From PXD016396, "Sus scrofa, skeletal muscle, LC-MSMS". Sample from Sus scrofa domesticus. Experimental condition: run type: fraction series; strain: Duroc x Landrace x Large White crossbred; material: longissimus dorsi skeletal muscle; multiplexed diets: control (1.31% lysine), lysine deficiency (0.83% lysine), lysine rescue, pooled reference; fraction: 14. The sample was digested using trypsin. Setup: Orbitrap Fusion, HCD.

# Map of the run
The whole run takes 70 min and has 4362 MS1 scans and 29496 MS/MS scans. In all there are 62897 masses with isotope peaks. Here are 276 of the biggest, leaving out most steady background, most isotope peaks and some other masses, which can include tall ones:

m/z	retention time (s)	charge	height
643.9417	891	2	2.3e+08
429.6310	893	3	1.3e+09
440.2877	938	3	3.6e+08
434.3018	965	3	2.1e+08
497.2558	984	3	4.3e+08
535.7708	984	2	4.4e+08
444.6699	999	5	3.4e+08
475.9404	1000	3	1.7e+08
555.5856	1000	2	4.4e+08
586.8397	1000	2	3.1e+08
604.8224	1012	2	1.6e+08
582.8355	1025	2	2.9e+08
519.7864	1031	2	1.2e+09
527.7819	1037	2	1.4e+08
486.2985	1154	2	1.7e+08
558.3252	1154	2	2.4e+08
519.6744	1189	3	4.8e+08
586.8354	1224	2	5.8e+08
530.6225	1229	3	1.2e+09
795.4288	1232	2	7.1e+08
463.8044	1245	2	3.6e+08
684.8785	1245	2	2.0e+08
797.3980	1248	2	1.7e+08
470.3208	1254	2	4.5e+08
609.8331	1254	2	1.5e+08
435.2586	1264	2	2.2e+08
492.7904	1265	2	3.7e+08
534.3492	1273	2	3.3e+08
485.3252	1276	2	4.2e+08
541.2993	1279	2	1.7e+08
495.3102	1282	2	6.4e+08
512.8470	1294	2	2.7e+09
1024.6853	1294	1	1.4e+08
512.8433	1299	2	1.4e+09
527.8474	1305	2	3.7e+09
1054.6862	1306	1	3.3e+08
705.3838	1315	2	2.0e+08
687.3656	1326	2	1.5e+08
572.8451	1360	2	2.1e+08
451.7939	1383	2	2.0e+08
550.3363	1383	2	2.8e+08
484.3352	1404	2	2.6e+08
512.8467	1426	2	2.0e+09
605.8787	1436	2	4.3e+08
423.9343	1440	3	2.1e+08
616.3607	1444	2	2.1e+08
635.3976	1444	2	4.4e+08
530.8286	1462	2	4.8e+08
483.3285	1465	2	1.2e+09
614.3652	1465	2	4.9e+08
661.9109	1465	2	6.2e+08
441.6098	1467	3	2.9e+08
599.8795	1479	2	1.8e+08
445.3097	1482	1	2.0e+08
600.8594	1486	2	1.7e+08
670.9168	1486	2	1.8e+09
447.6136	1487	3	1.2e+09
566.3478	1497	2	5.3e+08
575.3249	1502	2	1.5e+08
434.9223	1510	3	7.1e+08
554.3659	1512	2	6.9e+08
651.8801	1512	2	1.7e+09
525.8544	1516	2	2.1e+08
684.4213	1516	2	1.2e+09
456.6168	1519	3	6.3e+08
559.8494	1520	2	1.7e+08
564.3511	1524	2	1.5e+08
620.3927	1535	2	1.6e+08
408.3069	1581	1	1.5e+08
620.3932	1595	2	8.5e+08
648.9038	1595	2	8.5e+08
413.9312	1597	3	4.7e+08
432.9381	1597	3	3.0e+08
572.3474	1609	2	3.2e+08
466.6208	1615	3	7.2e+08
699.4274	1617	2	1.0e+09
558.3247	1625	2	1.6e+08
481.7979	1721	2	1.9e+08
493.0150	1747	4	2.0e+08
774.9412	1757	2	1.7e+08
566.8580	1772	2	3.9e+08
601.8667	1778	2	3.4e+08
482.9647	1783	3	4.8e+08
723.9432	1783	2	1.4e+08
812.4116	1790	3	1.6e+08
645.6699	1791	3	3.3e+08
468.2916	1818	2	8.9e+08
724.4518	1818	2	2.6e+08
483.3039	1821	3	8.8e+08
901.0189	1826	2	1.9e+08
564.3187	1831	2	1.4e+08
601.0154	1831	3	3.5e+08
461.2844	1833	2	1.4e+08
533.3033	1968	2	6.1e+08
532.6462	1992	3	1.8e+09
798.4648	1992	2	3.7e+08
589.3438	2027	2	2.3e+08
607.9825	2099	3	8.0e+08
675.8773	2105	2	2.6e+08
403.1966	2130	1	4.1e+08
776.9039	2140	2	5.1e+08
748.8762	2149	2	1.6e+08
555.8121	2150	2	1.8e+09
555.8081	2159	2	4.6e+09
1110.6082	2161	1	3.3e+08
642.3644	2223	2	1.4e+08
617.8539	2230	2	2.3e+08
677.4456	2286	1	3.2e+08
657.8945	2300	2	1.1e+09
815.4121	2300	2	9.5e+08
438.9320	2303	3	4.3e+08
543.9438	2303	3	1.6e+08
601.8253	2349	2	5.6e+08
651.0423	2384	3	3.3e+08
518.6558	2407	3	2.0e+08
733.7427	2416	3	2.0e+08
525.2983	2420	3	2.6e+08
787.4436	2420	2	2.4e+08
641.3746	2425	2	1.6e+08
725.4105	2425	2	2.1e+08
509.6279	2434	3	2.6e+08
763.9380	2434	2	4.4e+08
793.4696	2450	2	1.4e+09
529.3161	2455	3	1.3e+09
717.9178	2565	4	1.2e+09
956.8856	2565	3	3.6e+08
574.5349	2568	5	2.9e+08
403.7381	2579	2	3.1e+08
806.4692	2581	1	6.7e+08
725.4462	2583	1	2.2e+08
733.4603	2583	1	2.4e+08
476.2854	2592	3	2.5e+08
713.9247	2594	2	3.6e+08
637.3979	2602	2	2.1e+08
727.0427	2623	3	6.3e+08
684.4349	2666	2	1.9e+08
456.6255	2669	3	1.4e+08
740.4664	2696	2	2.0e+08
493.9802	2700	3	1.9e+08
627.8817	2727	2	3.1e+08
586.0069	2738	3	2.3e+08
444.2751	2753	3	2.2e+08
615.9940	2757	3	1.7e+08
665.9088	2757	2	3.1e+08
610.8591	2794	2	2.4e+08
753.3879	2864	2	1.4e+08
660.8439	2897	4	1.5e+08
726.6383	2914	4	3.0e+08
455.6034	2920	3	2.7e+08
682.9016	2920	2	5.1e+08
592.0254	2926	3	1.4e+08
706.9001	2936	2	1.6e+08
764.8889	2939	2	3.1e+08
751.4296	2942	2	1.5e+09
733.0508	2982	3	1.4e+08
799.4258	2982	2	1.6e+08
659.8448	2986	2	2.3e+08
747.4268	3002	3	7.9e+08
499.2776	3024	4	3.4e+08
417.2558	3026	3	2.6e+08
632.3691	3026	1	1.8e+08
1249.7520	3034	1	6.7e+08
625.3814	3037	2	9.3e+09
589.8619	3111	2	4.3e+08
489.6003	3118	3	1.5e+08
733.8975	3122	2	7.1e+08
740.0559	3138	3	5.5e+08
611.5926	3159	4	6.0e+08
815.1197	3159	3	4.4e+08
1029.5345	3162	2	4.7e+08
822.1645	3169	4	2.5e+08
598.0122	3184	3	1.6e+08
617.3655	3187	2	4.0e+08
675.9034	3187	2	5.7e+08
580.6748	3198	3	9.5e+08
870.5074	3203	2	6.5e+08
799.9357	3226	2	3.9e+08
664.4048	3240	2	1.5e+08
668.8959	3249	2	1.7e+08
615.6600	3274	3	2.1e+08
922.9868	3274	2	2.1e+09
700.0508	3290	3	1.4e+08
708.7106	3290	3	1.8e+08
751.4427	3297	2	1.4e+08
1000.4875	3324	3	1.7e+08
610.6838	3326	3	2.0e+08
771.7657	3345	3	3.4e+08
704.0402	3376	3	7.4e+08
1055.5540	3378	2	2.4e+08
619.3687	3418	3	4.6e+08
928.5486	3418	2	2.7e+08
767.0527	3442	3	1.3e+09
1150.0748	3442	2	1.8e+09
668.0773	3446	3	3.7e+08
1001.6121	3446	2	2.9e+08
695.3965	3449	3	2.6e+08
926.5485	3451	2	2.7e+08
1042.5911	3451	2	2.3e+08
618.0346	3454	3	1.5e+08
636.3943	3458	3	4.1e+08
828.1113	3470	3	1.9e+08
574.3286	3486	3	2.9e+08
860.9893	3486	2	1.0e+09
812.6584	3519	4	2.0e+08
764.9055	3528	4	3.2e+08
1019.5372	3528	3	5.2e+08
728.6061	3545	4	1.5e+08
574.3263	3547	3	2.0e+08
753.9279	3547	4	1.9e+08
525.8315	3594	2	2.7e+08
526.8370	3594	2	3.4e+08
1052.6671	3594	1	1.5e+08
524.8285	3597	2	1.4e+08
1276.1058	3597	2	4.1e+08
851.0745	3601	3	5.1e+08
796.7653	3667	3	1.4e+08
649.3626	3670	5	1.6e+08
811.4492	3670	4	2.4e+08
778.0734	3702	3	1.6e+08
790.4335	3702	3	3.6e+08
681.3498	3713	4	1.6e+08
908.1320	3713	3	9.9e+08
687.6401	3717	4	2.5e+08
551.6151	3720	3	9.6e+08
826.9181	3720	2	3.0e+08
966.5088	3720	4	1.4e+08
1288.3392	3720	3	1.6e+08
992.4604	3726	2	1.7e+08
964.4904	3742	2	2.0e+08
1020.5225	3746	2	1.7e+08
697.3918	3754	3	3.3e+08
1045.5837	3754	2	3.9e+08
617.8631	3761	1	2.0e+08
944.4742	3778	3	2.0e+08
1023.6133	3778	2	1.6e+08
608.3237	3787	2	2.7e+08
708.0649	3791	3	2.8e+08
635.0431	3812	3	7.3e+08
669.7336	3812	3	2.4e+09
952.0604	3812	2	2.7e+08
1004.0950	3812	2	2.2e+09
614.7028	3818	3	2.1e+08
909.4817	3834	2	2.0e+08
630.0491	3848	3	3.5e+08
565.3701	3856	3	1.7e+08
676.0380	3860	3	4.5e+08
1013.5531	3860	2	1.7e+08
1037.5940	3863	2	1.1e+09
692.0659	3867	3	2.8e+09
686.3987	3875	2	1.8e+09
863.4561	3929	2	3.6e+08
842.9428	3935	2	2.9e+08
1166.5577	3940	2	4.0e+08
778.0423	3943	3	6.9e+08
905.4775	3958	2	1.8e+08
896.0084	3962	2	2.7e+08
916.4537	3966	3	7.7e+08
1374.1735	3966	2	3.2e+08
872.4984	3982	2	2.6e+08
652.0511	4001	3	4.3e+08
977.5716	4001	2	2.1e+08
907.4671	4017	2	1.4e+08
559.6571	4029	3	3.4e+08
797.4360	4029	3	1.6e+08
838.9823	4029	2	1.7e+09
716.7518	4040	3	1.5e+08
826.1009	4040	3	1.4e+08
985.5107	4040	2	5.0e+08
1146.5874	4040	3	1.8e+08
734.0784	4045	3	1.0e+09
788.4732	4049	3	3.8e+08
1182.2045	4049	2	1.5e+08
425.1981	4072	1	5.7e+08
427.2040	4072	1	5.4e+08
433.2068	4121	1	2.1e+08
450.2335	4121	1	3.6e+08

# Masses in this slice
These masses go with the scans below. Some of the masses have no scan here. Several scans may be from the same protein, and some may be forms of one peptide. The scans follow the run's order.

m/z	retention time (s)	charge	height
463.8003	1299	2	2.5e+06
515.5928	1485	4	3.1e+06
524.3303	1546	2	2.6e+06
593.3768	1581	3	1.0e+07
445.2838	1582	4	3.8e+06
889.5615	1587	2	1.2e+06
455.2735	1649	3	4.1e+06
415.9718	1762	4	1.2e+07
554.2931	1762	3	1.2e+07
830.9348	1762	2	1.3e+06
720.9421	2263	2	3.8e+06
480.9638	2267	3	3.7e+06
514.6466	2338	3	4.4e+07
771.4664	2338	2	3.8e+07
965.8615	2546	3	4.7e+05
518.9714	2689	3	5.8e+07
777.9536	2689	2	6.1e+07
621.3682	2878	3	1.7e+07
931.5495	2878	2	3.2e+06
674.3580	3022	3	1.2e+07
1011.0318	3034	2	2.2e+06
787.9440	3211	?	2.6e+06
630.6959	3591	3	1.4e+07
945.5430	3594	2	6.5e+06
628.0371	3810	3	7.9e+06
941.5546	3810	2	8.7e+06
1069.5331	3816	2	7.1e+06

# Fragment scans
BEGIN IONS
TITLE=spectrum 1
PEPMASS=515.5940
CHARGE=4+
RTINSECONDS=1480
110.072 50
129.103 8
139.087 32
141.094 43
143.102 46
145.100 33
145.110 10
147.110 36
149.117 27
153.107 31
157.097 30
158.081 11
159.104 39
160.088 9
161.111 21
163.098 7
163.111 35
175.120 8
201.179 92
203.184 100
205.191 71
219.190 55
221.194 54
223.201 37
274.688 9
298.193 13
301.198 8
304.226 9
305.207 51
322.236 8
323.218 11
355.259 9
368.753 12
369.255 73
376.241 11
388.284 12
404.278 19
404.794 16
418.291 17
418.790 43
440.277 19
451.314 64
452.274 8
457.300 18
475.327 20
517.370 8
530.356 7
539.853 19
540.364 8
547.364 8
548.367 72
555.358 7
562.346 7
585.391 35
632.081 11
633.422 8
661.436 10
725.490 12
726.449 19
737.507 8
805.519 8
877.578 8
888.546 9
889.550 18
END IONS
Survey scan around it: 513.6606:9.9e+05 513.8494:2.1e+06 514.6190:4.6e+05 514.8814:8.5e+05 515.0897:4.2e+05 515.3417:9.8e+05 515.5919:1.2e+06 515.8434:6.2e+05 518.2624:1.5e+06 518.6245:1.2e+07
Likeliest peptide: [iTRAQ8plex]-K[iTRAQ8plex]VIEK[iTRAQ8plex]PK[iTRAQ8plex] picked at isotope +1 (99%)
Assigned peaks: b1^2+ (369.255); y2 (548.367); y1 (451.314); cleaved tag (305.207); b2^2+ (418.790); b3^2+ (475.327); b4^2+ (539.853); y6^2+ (661.436); y2^2+ (274.688); b1 (737.507); y2-H2O (530.356); y4^2+ (555.358)

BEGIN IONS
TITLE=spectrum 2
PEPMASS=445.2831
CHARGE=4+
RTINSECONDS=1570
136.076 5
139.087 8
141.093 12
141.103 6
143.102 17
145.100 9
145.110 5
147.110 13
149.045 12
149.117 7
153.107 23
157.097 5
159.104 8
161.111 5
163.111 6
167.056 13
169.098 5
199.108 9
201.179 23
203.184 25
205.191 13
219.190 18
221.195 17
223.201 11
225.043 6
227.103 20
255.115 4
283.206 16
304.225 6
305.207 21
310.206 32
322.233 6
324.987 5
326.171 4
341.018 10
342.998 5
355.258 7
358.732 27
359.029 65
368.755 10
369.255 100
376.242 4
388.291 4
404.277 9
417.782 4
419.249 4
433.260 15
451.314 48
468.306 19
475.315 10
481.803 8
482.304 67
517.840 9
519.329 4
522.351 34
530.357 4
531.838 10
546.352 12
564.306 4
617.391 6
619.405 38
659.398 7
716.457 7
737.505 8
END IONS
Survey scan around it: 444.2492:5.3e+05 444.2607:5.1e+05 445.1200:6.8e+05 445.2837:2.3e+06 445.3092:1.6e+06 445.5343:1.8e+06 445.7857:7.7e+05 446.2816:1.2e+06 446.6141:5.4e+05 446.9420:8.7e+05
Likeliest peptide: [iTRAQ8plex]-K[iTRAQ8plex]PEVPPAK[iTRAQ8plex] (90%); [iTRAQ8plex]-K[iTRAQ8plex]VEPPPAK[iTRAQ8plex] (10%)
More than one peptide fits the precursor and some of the fragments.
Assigned peaks under the best match: b1^2+ (369.255); b3^2+ (482.304); y1 (451.314); y3 (619.405); y2 (522.351); y3^2+ (310.206); y4^2+ (358.732); b4^2+ (531.838); b1 (737.505); y4 (716.457); PEV internal (326.171); b2^2+ (417.782)

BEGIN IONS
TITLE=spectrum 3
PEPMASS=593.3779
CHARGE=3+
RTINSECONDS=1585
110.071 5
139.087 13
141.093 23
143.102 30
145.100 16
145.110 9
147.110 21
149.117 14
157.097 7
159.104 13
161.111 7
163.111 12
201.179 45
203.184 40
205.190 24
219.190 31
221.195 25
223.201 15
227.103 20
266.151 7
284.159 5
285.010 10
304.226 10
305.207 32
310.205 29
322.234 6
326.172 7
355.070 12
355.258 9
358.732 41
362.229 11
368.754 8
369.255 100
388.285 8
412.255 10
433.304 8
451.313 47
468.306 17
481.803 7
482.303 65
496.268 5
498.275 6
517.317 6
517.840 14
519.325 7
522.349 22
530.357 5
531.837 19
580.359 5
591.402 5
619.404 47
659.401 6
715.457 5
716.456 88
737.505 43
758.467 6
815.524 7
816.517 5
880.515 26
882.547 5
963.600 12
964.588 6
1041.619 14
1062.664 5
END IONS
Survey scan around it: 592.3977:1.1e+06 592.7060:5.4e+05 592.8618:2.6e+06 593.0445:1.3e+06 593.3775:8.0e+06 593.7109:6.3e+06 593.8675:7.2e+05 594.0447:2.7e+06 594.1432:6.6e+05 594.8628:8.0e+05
Same neutral mass as scan 2, at another charge and at about the same time. Recurring here: that scan's b3^2+, b4^2+, y1, y2, y3, y3^2+, y4 and y4^2+.
Likeliest peptide: [iTRAQ8plex]-K[iTRAQ8plex]PEVPPAK[iTRAQ8plex] (99%)
Assigned peaks: b1^2+ (369.255); y4 (716.456); b3^2+ (482.303); y1 (451.313); y3 (619.404); b1 (737.505); y4^2+ (358.732); y3^2+ (310.205); y2 (522.349); PE internal (227.103); b4^2+ (531.837); y7 (1041.619); b3 (963.600); y1-H2O (433.304); y5 (815.524); b4 (1062.664); b5^2+ (580.359)

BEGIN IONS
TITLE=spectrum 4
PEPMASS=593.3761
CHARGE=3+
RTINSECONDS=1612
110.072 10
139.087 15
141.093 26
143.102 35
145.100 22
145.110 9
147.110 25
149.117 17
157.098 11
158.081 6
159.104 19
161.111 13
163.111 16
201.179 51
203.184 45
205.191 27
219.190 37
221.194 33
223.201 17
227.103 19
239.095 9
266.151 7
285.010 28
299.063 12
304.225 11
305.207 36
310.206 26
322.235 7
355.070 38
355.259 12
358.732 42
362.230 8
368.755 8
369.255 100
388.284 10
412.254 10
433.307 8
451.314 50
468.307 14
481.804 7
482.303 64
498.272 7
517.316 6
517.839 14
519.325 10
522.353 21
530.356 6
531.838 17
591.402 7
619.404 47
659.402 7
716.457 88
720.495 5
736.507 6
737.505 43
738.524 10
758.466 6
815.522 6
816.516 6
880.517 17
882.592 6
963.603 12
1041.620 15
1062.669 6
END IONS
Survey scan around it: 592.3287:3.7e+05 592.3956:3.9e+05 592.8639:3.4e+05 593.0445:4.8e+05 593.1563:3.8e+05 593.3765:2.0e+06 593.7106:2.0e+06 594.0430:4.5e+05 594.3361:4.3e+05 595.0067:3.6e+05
The same neutral mass as scan 2, in a different charge state. Recurring here: that scan's b3^2+, b4^2+, y1, y2, y3, y3^2+, y4 and y4^2+.
Likeliest peptide: [iTRAQ8plex]-K[iTRAQ8plex]PEVPPAK[iTRAQ8plex] (99%)
Assigned peaks: b1^2+ (369.255); y4 (716.457); b3^2+ (482.303); y1 (451.314); y3 (619.404); b1 (737.505); y4^2+ (358.732); y3^2+ (310.206); y2 (522.353); PE internal (227.103); b4^2+ (531.838); y7 (1041.620); b3 (963.603); y1-H2O (433.307); y5 (815.522); b4 (1062.669)

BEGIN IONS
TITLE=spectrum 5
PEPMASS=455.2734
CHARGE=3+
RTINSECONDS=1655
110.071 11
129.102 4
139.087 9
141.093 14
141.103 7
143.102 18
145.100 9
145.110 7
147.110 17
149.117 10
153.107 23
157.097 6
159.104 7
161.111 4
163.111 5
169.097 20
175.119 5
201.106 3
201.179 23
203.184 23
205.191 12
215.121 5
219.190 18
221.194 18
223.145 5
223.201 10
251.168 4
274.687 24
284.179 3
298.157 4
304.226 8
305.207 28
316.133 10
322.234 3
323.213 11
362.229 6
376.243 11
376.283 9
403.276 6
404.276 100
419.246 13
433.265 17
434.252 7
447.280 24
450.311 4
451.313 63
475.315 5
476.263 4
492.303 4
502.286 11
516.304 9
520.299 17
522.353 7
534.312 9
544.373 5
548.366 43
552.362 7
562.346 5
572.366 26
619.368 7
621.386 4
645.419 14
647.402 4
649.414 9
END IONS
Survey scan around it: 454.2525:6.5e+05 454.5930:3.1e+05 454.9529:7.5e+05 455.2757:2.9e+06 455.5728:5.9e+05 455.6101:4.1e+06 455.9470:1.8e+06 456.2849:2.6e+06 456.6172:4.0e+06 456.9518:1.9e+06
Likeliest peptide: [iTRAQ8plex]-VPAM[Oxidation]PPK[iTRAQ8plex] (40%); something unlisted (60%)
Assigned peaks: b1 (404.276); y1 (451.313); y2 (548.366); b3 (572.366); y2^2+ (274.687); y3 (645.419); y3^2+ (323.213); a1 (376.283); a3 (544.373)

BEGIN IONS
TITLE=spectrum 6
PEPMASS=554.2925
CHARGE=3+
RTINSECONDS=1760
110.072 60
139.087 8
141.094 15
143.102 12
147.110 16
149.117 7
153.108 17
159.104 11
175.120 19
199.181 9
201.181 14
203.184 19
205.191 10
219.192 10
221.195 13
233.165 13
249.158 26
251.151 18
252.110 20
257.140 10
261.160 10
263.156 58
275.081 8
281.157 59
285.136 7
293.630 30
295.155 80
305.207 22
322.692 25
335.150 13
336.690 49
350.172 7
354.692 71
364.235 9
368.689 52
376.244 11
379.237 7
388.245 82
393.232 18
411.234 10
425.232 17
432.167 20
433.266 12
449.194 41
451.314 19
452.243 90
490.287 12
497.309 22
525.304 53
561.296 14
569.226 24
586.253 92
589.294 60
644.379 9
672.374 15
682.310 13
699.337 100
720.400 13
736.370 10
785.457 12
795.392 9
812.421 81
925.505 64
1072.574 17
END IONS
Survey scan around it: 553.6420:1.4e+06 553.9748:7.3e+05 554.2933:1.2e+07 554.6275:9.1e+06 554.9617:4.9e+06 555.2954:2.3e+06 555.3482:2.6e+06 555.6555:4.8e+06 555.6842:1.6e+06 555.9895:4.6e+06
Likeliest peptide: [iTRAQ8plex]-M[Oxidation]HFLILHNC[Carbamidomethyl]R (99%)
Assigned peaks: y5 (699.337); y4 (586.253); y6 (812.421); b2^2+ (295.155); y7 (925.505); Imm-H (110.072); b3^2+ (368.689); y3 (449.194); y4^2+ (293.630); y4-NH3 (569.226); y3-NH3 (432.167); HN internal (252.110); y1 (175.120); LH internal (251.151); y8 (1072.574); b4^2+ (425.232); b3-CH4SO (672.374); FL-CO internal (233.165); y5-NH3 (682.310); y2 (335.150); FL internal (261.160); b3 (736.370); HF-CO internal (257.140); ILH internal (364.235); y6-NH3 (795.392); NC[Carbamidomethyl] internal (275.081); y5^2+ (350.172); HF internal (285.136)

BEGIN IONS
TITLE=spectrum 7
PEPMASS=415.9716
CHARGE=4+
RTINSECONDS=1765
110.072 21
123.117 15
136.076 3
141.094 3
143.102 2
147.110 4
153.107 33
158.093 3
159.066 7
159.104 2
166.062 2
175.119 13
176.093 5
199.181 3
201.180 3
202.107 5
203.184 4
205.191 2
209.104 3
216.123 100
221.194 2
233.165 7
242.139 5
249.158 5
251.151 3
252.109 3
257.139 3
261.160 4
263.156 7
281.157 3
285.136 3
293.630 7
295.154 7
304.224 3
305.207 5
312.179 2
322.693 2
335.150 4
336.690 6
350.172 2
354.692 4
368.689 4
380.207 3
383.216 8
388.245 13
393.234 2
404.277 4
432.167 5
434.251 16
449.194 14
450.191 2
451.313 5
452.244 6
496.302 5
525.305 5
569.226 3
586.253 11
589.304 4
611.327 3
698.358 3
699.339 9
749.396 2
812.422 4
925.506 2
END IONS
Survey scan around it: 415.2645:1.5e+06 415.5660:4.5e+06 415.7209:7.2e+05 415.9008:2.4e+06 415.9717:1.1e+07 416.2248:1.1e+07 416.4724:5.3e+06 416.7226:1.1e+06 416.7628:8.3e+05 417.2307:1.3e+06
The same neutral mass as scan 6, in a different charge state and at about the same time. Shared peaks include that scan's y2, y3, y4, y4^2+, y5, y5^2+, y6 and y7.
Likeliest peptide: [iTRAQ8plex]-M[Oxidation]HFLILHNC[Carbamidomethyl]R (99%)
Assigned peaks: Imm-H (110.072); y3 (449.194); y1 (175.119); y4 (586.253); y5 (699.339); y4^2+ (293.630); b2^2+ (295.154); b1 (452.244); y3-NH3 (432.167); y6 (812.422); y2 (335.150); b3^2+ (368.689); b2 (589.304); y4-NH3 (569.226); y1-NH3 (158.093); y5^2+ (350.172); y7 (925.506)
Likely interfering peptide: [iTRAQ8plex]-ELSDIAHR (3+, m/z 415.57): y2 (312.179); y3 (383.216); y4 (496.302); y5 (611.327); y6 (698.358); b4 (749.396)

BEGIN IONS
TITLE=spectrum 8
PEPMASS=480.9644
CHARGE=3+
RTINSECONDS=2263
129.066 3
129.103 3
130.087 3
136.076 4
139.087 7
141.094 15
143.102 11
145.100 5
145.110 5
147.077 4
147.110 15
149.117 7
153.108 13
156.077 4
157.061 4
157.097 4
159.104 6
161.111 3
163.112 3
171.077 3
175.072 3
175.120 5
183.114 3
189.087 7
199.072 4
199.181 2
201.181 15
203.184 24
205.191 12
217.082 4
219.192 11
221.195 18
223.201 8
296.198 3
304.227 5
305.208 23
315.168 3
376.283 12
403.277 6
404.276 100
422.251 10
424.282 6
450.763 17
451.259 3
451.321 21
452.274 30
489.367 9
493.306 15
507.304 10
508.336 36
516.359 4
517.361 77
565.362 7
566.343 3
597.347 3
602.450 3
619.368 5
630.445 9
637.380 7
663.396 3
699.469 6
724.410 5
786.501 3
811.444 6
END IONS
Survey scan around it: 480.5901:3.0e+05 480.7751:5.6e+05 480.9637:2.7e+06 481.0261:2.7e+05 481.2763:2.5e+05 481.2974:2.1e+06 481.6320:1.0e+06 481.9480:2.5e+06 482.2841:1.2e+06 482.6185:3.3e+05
Likeliest peptide: [iTRAQ8plex]-VLISSEGK[iTRAQ8plex] (99%)
Assigned peaks: b1 (404.276); b2 (517.361); y2 (508.336); y1 (451.321); a1 (376.283); b3 (630.445); a2 (489.367); y3 (637.380); SE-CO internal (189.087); y5 (811.444); b4-H2O (699.469); y4 (724.410); y3-H2O (619.368); SE internal (217.082); SS-CO internal (147.077); SS-H2O internal (157.061); SE-H2O internal (199.072); a3 (602.450); SS internal (175.072); b5-H2O (786.501)

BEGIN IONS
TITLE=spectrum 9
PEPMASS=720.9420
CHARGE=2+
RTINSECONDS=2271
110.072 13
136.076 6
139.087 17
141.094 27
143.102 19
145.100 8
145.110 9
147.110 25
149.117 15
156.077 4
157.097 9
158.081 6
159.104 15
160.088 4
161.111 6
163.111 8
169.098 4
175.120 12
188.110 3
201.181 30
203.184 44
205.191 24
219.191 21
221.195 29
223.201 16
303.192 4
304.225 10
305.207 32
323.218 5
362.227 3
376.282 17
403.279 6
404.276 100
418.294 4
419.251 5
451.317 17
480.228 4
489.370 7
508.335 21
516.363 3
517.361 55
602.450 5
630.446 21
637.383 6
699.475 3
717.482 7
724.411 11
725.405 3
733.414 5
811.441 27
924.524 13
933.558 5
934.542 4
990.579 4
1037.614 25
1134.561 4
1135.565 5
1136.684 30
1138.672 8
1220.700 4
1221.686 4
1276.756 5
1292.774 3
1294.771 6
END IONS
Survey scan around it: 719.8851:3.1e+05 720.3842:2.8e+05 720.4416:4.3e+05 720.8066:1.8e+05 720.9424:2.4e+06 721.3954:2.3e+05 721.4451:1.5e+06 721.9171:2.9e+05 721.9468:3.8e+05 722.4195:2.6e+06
The same neutral mass as scan 8, in a different charge state and at about the same time. The peaks in common include scan 8's b1, b2, b3, y1, y2, y3, y4 and y5.
Likeliest peptide: [iTRAQ8plex]-VLISSEGK[iTRAQ8plex] (99%)
Assigned peaks: b1 (404.276); b2 (517.361); y5 (811.441); y7 (1037.614); y2 (508.335); b3 (630.446); a1 (376.282); y1 (451.317); y6 (924.524); y4 (724.411); b4 (717.482); a2 (489.370); y3 (637.383); a3 (602.450); b6 (933.558); b7 (990.579); b4-H2O (699.475)

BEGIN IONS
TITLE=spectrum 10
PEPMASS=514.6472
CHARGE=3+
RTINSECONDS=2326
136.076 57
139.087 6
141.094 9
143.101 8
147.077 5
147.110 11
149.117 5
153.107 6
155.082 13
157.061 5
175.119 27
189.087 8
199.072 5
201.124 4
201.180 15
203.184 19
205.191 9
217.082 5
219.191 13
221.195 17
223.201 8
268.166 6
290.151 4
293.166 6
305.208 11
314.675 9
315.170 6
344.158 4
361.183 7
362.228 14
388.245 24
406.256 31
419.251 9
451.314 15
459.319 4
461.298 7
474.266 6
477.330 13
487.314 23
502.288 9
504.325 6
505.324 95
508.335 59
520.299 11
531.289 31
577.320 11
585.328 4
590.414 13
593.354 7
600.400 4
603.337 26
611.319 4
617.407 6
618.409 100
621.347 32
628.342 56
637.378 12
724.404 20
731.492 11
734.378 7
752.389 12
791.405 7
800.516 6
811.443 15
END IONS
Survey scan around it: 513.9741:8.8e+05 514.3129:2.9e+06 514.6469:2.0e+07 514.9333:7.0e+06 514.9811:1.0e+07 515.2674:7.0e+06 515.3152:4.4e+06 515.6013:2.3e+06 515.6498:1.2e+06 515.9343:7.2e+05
Relative to scan 8, the neutral mass is about 101.05 Da heavier. The peaks in common include scan 8's y1, y2, y3, y4 and y5. Moved by the same mass: scan 8's b1 to 505.324 (b2 here), b2 to 618.409 (b3 here), b3 to 731.492 (b4 here).
Likeliest peptide: [iTRAQ8plex]-TVLISSEGK[iTRAQ8plex] (99%)
Assigned peaks: b3 (618.409); b2 (505.324); y2 (508.335); b1 (406.256); b2-H2O (487.314); y4 (724.404); y1 (451.314); y5 (811.443); a2 (477.330); a3 (590.414); y3 (637.378); cleaved tag (305.208); b4 (731.492); SE-CO internal (189.087); b5-H2O (800.516); SE internal (217.082); SE-H2O internal (199.072); b3-H2O (600.400); IS internal (201.124)

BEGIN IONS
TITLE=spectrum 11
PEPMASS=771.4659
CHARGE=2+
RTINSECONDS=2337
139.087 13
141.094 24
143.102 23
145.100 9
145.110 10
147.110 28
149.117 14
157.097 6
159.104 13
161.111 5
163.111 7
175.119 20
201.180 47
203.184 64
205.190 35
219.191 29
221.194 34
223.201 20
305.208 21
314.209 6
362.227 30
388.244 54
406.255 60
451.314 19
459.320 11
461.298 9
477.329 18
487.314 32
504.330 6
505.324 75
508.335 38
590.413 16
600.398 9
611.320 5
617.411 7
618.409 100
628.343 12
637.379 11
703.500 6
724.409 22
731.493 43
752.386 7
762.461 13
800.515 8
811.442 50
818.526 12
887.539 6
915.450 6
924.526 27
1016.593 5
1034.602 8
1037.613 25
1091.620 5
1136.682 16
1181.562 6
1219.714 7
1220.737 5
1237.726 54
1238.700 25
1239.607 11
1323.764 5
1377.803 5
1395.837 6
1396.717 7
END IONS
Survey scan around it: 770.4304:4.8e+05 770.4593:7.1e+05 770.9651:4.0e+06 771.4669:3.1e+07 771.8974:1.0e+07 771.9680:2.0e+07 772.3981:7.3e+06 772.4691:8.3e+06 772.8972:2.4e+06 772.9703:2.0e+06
The same neutral mass as scan 10, at another charge and at about the same time. The peaks in common include that scan's b2, b3, b4, y1, y2, y3, y4 and y5.
Likeliest peptide: [iTRAQ8plex]-TVLISSEGK[iTRAQ8plex] (99%)
Assigned peaks: b3 (618.409); b2 (505.324); b1 (406.255); y5 (811.442); b4 (731.493); y2 (508.335); b2-H2O (487.314); y6 (924.526); y7 (1037.613); y4 (724.409); y1 (451.314); a2 (477.329); a3 (590.413); y8 (1136.682); parent-H2O^2+ (762.461); b5 (818.526); y3 (637.379); b3-H2O (600.398); b5-H2O (800.515); b7 (1034.602); a4 (703.500); b6-H2O (887.539); LIS internal (314.209); b7-H2O (1016.593); b8 (1091.620)

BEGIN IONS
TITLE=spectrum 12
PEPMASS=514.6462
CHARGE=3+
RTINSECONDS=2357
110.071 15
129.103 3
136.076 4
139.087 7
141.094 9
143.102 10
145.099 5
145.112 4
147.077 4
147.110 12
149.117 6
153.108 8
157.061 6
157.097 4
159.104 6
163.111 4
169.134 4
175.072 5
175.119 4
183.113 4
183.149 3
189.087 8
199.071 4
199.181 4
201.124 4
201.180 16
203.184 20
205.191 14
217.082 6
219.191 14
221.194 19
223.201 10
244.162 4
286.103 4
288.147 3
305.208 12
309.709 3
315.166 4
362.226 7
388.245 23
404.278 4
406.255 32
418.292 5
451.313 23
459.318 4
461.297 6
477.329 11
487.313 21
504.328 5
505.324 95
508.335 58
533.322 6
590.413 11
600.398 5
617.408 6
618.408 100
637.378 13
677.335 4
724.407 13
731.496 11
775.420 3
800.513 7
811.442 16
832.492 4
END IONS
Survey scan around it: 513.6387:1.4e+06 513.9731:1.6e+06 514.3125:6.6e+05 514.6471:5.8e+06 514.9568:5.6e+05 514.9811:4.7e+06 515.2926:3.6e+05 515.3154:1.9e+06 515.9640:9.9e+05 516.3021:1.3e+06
The same neutral mass as scan 11, at another charge and at about the same time. Shared peaks include scan 11's b2, b3, b4, y1, y2, y3, y4 and y5.
Likeliest peptide: [iTRAQ8plex]-TVLISSEGK[iTRAQ8plex] (99%)
Assigned peaks: b3 (618.408); b2 (505.324); y2 (508.335); b1 (406.255); y1 (451.313); b2-H2O (487.313); y5 (811.442); y4 (724.407); y3 (637.378); cleaved tag (305.208); a3 (590.413); a2 (477.329); b4 (731.496); b5-H2O (800.513); SS-H2O internal (157.061); SE internal (217.082); SS internal (175.072); b3-H2O (600.398); IS-H2O internal (183.113); IS internal (201.124); SS-CO internal (147.077); SE-H2O internal (199.071)

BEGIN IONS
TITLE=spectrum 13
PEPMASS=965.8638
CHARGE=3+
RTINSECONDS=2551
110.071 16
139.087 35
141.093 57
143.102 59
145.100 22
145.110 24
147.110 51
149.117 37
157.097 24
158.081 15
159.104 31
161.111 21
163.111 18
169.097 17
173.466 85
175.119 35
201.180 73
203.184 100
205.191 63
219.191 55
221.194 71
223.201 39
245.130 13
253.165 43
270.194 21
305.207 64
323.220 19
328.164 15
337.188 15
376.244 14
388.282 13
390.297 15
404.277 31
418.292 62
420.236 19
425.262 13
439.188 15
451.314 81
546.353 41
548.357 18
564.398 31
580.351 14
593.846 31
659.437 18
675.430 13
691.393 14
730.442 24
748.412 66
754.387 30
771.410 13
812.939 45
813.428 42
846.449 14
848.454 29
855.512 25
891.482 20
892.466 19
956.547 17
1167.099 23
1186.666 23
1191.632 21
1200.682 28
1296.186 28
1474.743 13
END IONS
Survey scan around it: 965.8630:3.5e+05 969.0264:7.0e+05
Likeliest peptide: LRPGSGGEK[iTRAQ8plex]PPDEAPFTYQLK[iTRAQ8plex] (90%)
Assigned peaks: y1 (451.314); b12^2+ (748.412); b13^2+ (812.939); b2-NH3 (253.165); b3-H2O^2+ (175.119); y2 (564.398); b9^2+ (593.846); b8 (754.387); b14^2+ (848.454); y7 (1200.682); y4 (855.512); b9 (1186.666); b2 (270.194); y12-H2O^2+ (846.449); y3-NH3 (675.430)

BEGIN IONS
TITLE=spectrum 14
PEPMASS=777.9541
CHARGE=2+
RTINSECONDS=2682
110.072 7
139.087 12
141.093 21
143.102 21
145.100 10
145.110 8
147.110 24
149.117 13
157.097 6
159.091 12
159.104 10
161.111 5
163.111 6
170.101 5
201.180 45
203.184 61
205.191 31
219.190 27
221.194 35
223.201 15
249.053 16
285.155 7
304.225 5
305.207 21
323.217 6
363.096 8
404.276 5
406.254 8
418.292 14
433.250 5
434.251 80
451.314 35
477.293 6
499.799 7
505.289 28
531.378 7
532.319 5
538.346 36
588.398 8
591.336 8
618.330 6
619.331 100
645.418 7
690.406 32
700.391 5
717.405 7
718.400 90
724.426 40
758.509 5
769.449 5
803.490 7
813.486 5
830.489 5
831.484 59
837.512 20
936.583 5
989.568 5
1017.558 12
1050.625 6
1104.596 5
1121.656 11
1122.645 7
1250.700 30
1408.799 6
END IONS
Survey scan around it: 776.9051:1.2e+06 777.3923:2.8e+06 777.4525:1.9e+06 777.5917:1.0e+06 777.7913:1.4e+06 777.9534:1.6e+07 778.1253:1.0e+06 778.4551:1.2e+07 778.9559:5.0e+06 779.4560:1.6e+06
Likeliest peptide: [iTRAQ8plex]-EANVIWSK[iTRAQ8plex] (99%)
Assigned peaks: b3 (619.331); b4 (718.400); b1 (434.251); b5 (831.484); y3 (724.426); y2 (538.346); y1 (451.314); a4 (690.406); b2 (505.289); y4 (837.512); b6 (1017.558); Imm-W (159.091); y7 (1121.656); a3 (591.336); a1 (406.254); a5 (803.490); ANV internal (285.155); y6 (1050.625); a2 (477.293); b7 (1104.596); b4-H2O (700.391); a6 (989.568); y5 (936.583); parent-NH3^2+ (769.449)

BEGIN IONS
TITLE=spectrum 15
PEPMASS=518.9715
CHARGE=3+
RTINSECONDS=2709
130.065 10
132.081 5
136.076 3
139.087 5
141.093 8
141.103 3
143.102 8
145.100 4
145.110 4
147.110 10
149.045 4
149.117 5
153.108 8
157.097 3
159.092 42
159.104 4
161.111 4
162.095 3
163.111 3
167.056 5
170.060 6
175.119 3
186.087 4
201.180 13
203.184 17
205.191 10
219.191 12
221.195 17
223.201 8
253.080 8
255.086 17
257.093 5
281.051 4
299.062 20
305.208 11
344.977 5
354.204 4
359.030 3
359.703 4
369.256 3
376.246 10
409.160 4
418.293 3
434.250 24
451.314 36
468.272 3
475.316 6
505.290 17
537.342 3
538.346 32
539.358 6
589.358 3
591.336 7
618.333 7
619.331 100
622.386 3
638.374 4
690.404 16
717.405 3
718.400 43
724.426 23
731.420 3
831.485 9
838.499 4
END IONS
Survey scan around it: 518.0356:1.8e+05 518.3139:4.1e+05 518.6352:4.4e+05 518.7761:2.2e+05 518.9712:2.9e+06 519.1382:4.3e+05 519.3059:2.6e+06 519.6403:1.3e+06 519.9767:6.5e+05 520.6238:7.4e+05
The same neutral mass as scan 14, in a different charge state and at about the same time. The peaks in common include scan 14's b1, b2, b3, b4, b5, y1, y2 and y3.
Likeliest peptide: [iTRAQ8plex]-EANVIWSK[iTRAQ8plex] (99%)
Assigned peaks: b3 (619.331); b4 (718.400); Imm-W (159.092); y1 (451.314); y2 (538.346); b1 (434.250); y3 (724.426); b2 (505.290); a4 (690.404); b5 (831.485); a3 (591.336); y3-NH3^2+ (354.204); AN internal (186.087)

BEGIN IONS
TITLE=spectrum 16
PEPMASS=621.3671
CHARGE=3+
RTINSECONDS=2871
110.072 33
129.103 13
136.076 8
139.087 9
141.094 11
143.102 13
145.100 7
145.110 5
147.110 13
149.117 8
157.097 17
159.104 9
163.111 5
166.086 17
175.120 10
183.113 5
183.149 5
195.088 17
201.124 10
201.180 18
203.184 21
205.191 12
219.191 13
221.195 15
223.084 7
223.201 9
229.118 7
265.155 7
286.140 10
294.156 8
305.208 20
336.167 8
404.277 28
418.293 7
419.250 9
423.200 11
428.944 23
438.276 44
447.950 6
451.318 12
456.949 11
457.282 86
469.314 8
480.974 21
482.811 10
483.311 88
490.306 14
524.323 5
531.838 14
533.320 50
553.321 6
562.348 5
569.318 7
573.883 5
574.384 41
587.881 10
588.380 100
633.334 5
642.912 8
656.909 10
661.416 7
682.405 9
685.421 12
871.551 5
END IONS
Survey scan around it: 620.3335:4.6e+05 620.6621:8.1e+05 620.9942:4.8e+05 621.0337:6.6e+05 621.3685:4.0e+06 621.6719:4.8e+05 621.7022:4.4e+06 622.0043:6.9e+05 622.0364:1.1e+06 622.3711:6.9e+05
Likeliest peptide: [iTRAQ8plex]-VEK[iTRAQ8plex]PLHGVEVF (99%)
Assigned peaks: b5^2+ (588.380); b3^2+ (483.311); b2 (533.320); Imm-H (110.072); b1 (404.277); y1 (166.086); b4^2+ (531.838); b7^2+ (685.421); GVE internal (286.140); b6^2+ (656.909); HGV internal (294.156); y2 (265.155); PLHGVE internal (633.334)

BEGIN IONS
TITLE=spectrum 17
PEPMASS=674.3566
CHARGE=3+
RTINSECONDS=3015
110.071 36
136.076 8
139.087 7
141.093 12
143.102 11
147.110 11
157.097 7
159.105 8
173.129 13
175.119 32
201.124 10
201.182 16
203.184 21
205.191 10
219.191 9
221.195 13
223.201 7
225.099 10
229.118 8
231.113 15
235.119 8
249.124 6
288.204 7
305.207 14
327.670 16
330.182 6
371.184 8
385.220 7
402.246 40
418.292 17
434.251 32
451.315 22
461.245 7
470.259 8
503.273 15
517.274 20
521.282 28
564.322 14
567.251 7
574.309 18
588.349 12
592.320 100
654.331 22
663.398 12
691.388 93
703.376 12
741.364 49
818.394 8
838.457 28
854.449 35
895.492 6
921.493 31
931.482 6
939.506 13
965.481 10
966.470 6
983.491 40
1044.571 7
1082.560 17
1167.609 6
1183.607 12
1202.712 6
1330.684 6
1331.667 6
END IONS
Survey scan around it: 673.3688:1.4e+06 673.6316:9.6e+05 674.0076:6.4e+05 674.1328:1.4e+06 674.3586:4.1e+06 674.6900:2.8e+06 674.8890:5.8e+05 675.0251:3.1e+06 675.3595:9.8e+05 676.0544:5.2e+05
Likeliest peptide: [iTRAQ8plex]-ESAVFTVELSHDNIR (99%)
Assigned peaks: b3 (592.320); b4 (691.388); y6 (741.364); y8 (983.491); y3 (402.246); Imm-H (110.071); y7 (854.449); y1 (175.119); b1 (434.251); b6-H2O (921.493); b5 (838.457); b2 (521.282); y5 (654.331); y4 (517.274); b3-H2O (574.309); y9 (1082.560); y5^2+ (327.670); b2-H2O (503.273); FT-H2O internal (231.113); a3 (564.322); b6 (939.506); TV-CO internal (173.129); a4 (663.398); y10 (1183.607); y8-H2O (965.481); SH internal (225.099); TV internal (201.124); y6^2+ (371.184); VE internal (229.118); y3-NH3 (385.220); y2 (288.204); y11 (1330.684); y8-NH3 (966.470); b8 (1167.609); FT internal (249.124)

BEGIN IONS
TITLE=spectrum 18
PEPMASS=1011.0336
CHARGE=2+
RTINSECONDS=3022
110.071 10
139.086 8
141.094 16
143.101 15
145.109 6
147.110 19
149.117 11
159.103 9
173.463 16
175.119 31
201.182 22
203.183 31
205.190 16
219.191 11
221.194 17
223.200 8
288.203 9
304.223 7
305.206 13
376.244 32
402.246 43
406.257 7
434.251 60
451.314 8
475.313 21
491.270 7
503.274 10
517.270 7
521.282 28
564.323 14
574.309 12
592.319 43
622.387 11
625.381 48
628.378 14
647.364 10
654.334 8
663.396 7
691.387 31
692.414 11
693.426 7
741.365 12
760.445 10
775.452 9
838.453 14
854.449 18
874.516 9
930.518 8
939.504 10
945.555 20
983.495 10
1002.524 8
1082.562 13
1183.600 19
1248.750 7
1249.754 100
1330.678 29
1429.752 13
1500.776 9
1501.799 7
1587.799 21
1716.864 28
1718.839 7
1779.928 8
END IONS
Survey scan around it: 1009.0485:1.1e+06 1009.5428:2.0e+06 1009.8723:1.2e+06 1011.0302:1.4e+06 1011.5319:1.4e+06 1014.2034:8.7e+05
The same neutral mass as scan 17, at another charge and at about the same time. Recurring here: that scan's y4, y5, y6, y7, y8, y9, y10 and y11.
Likeliest peptide: [iTRAQ8plex]-ESAVFTVELSHDNIR (99%)
Assigned peaks: b1 (434.251); b3 (592.319); y3 (402.246); b4 (691.387); y1 (175.119); y11 (1330.678); b2 (521.282); b13-NH3 (1716.864); y14 (1587.799); y10 (1183.600); y7 (854.449); a3 (564.323); b5 (838.453); y12 (1429.752); y9 (1082.562); b3-H2O (574.309); y6 (741.365); Imm-H (110.071); y8 (983.495); b6 (939.504); b2-H2O (503.274); y13 (1500.776); y2 (288.203); y5 (654.334); parent-NH3^2+ (1002.524); a4 (663.396); y4 (517.270); a1 (406.257)

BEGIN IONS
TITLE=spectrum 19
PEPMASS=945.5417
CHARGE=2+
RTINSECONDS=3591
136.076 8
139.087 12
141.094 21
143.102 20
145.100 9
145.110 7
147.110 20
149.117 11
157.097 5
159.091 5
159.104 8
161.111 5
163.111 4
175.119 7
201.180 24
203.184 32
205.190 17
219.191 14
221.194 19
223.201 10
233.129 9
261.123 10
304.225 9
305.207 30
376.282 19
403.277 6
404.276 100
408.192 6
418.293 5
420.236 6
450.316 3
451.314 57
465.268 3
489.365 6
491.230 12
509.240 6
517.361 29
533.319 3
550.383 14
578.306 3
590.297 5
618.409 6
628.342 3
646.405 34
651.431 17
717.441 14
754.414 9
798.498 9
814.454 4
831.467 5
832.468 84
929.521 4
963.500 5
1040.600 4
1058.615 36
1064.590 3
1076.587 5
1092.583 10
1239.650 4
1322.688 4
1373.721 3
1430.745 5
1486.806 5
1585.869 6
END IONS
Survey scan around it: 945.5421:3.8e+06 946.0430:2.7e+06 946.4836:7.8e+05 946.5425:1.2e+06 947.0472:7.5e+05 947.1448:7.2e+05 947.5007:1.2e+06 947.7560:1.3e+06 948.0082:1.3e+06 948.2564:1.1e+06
Likeliest peptide: [iTRAQ8plex]-VLEADPYFTVK[iTRAQ8plex] (99%)
Assigned peaks: b1 (404.276); b5 (832.468); y1 (451.314); y6 (1058.615); b3 (646.405); b2 (517.361); a1 (376.282); y3 (651.431); y2 (550.383); b4 (717.441); b7 (1092.583); PY internal (261.123); PY-CO internal (233.129); y4 (798.498); Imm-Y (136.076); a3 (618.409); PYF internal (408.192); a2 (489.365); PYFT internal (509.240); y10 (1486.806); b5-H2O (814.454); b9-H2O (1322.688); b8 (1239.650); y6-H2O (1040.600); b6 (929.521); a7 (1064.590); y9 (1373.721)

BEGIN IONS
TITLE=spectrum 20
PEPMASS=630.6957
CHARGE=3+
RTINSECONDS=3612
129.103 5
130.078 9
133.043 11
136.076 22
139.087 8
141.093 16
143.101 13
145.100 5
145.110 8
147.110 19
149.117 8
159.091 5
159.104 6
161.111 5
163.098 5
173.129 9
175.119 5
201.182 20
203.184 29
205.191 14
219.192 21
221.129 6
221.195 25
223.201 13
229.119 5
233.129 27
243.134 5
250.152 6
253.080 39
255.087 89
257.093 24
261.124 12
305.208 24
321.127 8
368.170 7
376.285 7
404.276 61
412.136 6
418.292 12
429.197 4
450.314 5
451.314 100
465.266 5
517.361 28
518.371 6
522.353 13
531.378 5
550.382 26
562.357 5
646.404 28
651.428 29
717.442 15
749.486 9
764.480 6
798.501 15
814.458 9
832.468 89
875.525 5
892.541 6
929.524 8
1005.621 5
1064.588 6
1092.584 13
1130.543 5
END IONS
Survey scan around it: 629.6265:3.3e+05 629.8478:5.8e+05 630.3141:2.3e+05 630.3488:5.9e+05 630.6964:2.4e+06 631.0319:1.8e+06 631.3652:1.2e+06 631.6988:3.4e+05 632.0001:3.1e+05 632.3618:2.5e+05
The same neutral mass as scan 19, at another charge and at about the same time. The peaks in common include that scan's b4, b5, b6, b7, y1, y2, y3 and y4.
Likeliest peptide: [iTRAQ8plex]-VLEADPYFTVK[iTRAQ8plex] (99%)
Assigned peaks: y1 (451.314); b5 (832.468); b1 (404.276); y3 (651.428); b2 (517.361); b3 (646.404); PY-CO internal (233.129); y2 (550.382); Imm-Y (136.076); b4 (717.442); y4 (798.501); b7 (1092.584); PY internal (261.124); b5-H2O (814.458); b6 (929.524); a1 (376.285); a7 (1064.588); LE internal (243.134); LEAD internal (429.197)

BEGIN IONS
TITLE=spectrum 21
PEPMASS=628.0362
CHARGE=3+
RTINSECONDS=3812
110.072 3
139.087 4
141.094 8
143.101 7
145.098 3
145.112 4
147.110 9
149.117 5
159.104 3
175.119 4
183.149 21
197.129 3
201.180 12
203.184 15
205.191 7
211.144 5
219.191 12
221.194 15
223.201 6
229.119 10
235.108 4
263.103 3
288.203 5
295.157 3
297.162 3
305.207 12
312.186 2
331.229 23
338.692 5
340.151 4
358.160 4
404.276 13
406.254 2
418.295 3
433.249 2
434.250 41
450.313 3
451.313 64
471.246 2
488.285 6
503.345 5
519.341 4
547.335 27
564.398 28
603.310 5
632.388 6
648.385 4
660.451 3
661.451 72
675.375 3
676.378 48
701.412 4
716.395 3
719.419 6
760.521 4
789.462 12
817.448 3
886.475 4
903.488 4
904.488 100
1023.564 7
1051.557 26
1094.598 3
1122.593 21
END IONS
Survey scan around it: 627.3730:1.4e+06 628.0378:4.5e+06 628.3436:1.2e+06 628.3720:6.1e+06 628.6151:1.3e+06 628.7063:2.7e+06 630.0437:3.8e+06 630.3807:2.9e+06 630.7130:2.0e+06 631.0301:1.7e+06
Likeliest peptide: [iTRAQ8plex]-EIELDFAVPLK[iTRAQ8plex] (99%)
Assigned peaks: b5 (904.488); y3 (661.451); y1 (451.313); b3 (676.378); b1 (434.250); y2 (564.398); b2 (547.335); b6 (1051.557); y3^2+ (331.229); PL-CO internal (183.149); b7 (1122.593); b4 (789.462); LD internal (229.119); a6 (1023.564); PL internal (211.144); DF-CO internal (235.108); a3 (648.385); y4 (760.521); ELD-H2O internal (340.151); b5-H2O (886.475); ELD internal (358.160); a2 (519.341); VP internal (197.129); a7 (1094.598); DF internal (263.103); a1 (406.254); IELD internal (471.246)

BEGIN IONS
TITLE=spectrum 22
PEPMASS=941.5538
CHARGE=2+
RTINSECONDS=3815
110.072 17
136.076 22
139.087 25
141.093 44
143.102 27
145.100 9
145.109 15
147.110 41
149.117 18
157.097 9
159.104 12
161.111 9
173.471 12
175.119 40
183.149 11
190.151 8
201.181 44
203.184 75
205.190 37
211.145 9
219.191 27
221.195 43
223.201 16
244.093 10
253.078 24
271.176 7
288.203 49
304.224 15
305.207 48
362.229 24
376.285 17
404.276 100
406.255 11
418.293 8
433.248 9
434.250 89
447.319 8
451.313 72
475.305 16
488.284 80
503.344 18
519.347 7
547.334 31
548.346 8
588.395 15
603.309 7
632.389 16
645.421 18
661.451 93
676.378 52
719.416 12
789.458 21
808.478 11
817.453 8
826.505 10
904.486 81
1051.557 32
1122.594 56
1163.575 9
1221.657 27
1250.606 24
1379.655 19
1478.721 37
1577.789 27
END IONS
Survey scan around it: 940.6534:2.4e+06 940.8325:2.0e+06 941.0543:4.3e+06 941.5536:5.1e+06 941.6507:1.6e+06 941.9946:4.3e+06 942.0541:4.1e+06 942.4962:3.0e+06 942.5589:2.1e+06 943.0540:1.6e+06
The same neutral mass as scan 21, at another charge and at about the same time. Shared peaks include that scan's b2, b3, b4, b5, b6, b7, y1 and y3.
Likeliest peptide: [iTRAQ8plex]-EIELDFAVPLK[iTRAQ8plex] (99%)
Assigned peaks: y3 (661.451); b1 (434.250); b5 (904.486); y1 (451.313); b7 (1122.594); b3 (676.378); b6 (1051.557); b2 (547.334); b8 (1221.657); b4 (789.458); a1 (406.255); a2 (519.347)

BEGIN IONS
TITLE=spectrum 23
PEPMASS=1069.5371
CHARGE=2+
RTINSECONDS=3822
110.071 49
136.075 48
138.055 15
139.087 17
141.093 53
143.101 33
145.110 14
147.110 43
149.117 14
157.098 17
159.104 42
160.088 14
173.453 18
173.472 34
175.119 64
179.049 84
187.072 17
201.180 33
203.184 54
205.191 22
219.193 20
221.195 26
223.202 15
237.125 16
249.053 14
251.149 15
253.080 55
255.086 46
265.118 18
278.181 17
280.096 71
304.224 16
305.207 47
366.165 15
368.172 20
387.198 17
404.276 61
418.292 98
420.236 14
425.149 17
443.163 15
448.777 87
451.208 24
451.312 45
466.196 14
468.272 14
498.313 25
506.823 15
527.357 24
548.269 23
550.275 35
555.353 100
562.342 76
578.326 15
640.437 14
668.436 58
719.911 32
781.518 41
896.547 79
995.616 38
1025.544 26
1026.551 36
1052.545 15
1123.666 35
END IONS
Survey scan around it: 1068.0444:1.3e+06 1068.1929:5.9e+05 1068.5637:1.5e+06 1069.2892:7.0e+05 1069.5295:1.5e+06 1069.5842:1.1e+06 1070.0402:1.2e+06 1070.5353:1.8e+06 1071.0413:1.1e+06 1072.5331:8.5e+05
Likeliest peptide: [iTRAQ8plex]-LHIIDVQLSDAGEYTC[Carbamidomethyl] (99%)
Assigned peaks: b2 (555.353); b1 (418.292); y1 (179.049); b5 (896.547); y2 (280.096); b3 (668.436); Imm-H (110.071); Imm-Y (136.075); b4 (781.518); b6 (995.616); b7 (1123.666); b10^2+ (719.911); a2 (527.357); y3-H2O (425.149); y3 (443.163); a3 (640.437)

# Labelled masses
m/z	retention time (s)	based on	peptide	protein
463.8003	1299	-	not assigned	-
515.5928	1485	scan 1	[iTRAQ8plex]-K[iTRAQ8plex]VIEK[iTRAQ8plex]PK[iTRAQ8plex] picked at isotope +1	Titin (A0A480SN35)
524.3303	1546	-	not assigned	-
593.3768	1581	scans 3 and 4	[iTRAQ8plex]-K[iTRAQ8plex]PEVPPAK[iTRAQ8plex]	Titin (A0A480SN35)
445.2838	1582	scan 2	[iTRAQ8plex]-K[iTRAQ8plex]PEVPPAK[iTRAQ8plex]	Titin (A0A480SN35)
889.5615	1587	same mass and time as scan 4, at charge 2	[iTRAQ8plex]-K[iTRAQ8plex]PEVPPAK[iTRAQ8plex]	Titin (A0A480SN35)
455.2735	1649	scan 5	[iTRAQ8plex]-VPAM[Oxidation]PPK[iTRAQ8plex] (only a guess)	Titin (A0A480SN35), if the peptide is right
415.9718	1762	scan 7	[iTRAQ8plex]-M[Oxidation]HFLILHNC[Carbamidomethyl]R	Titin (A0A480SN35)
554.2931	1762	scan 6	[iTRAQ8plex]-M[Oxidation]HFLILHNC[Carbamidomethyl]R	Titin (A0A480SN35)
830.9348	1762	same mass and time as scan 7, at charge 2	[iTRAQ8plex]-M[Oxidation]HFLILHNC[Carbamidomethyl]R	Titin (A0A480SN35)
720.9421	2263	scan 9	[iTRAQ8plex]-VLISSEGK[iTRAQ8plex]	Titin (A0A480SN35)
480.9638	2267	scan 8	[iTRAQ8plex]-VLISSEGK[iTRAQ8plex]	Titin (A0A480SN35)
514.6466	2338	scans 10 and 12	[iTRAQ8plex]-TVLISSEGK[iTRAQ8plex]	Titin (A0A480SN35)
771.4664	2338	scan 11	[iTRAQ8plex]-TVLISSEGK[iTRAQ8plex]	Titin (A0A480SN35)
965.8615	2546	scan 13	LRPGSGGEK[iTRAQ8plex]PPDEAPFTYQLK[iTRAQ8plex]	Titin (A0A480SN35)
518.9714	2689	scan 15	[iTRAQ8plex]-EANVIWSK[iTRAQ8plex]	Titin (A0A480SN35)
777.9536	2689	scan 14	[iTRAQ8plex]-EANVIWSK[iTRAQ8plex]	Titin (A0A480SN35)
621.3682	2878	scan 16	[iTRAQ8plex]-VEK[iTRAQ8plex]PLHGVEVF	Titin (A0A480SN35)
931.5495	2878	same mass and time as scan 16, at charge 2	[iTRAQ8plex]-VEK[iTRAQ8plex]PLHGVEVF	Titin (A0A480SN35)
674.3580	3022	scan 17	[iTRAQ8plex]-ESAVFTVELSHDNIR	Titin (A0A480SN35)
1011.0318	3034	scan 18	[iTRAQ8plex]-ESAVFTVELSHDNIR	Titin (A0A480SN35)
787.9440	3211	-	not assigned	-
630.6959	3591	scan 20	[iTRAQ8plex]-VLEADPYFTVK[iTRAQ8plex]	Titin (A0A480SN35)
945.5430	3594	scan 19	[iTRAQ8plex]-VLEADPYFTVK[iTRAQ8plex]	Titin (A0A480SN35)
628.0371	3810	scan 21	[iTRAQ8plex]-EIELDFAVPLK[iTRAQ8plex]	Titin (A0A480SN35)
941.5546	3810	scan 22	[iTRAQ8plex]-EIELDFAVPLK[iTRAQ8plex]	Titin (A0A480SN35)
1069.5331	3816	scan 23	[iTRAQ8plex]-LHIIDVQLSDAGEYTC[Carbamidomethyl]	Titin (A0A480SN35)

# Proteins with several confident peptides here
- Scans 1, 2, 3, 4, 6, 7, 8, 9, 10, 11, 12, 13, 14, 15, 16, 17, 18, 19, 20, 21, 22 and 23: 12 peptides of Titin (A0A480SN35). These scans cover residues 5458-5465, 5695-5701, 5866-5886, 5950-5965, 6258-6268, 6287-6294, 6393-6401, 6433-6443, 6528-6538, 6719-6733 and 6935-6944 of its 28113 residues. Scan 5 may belong here too.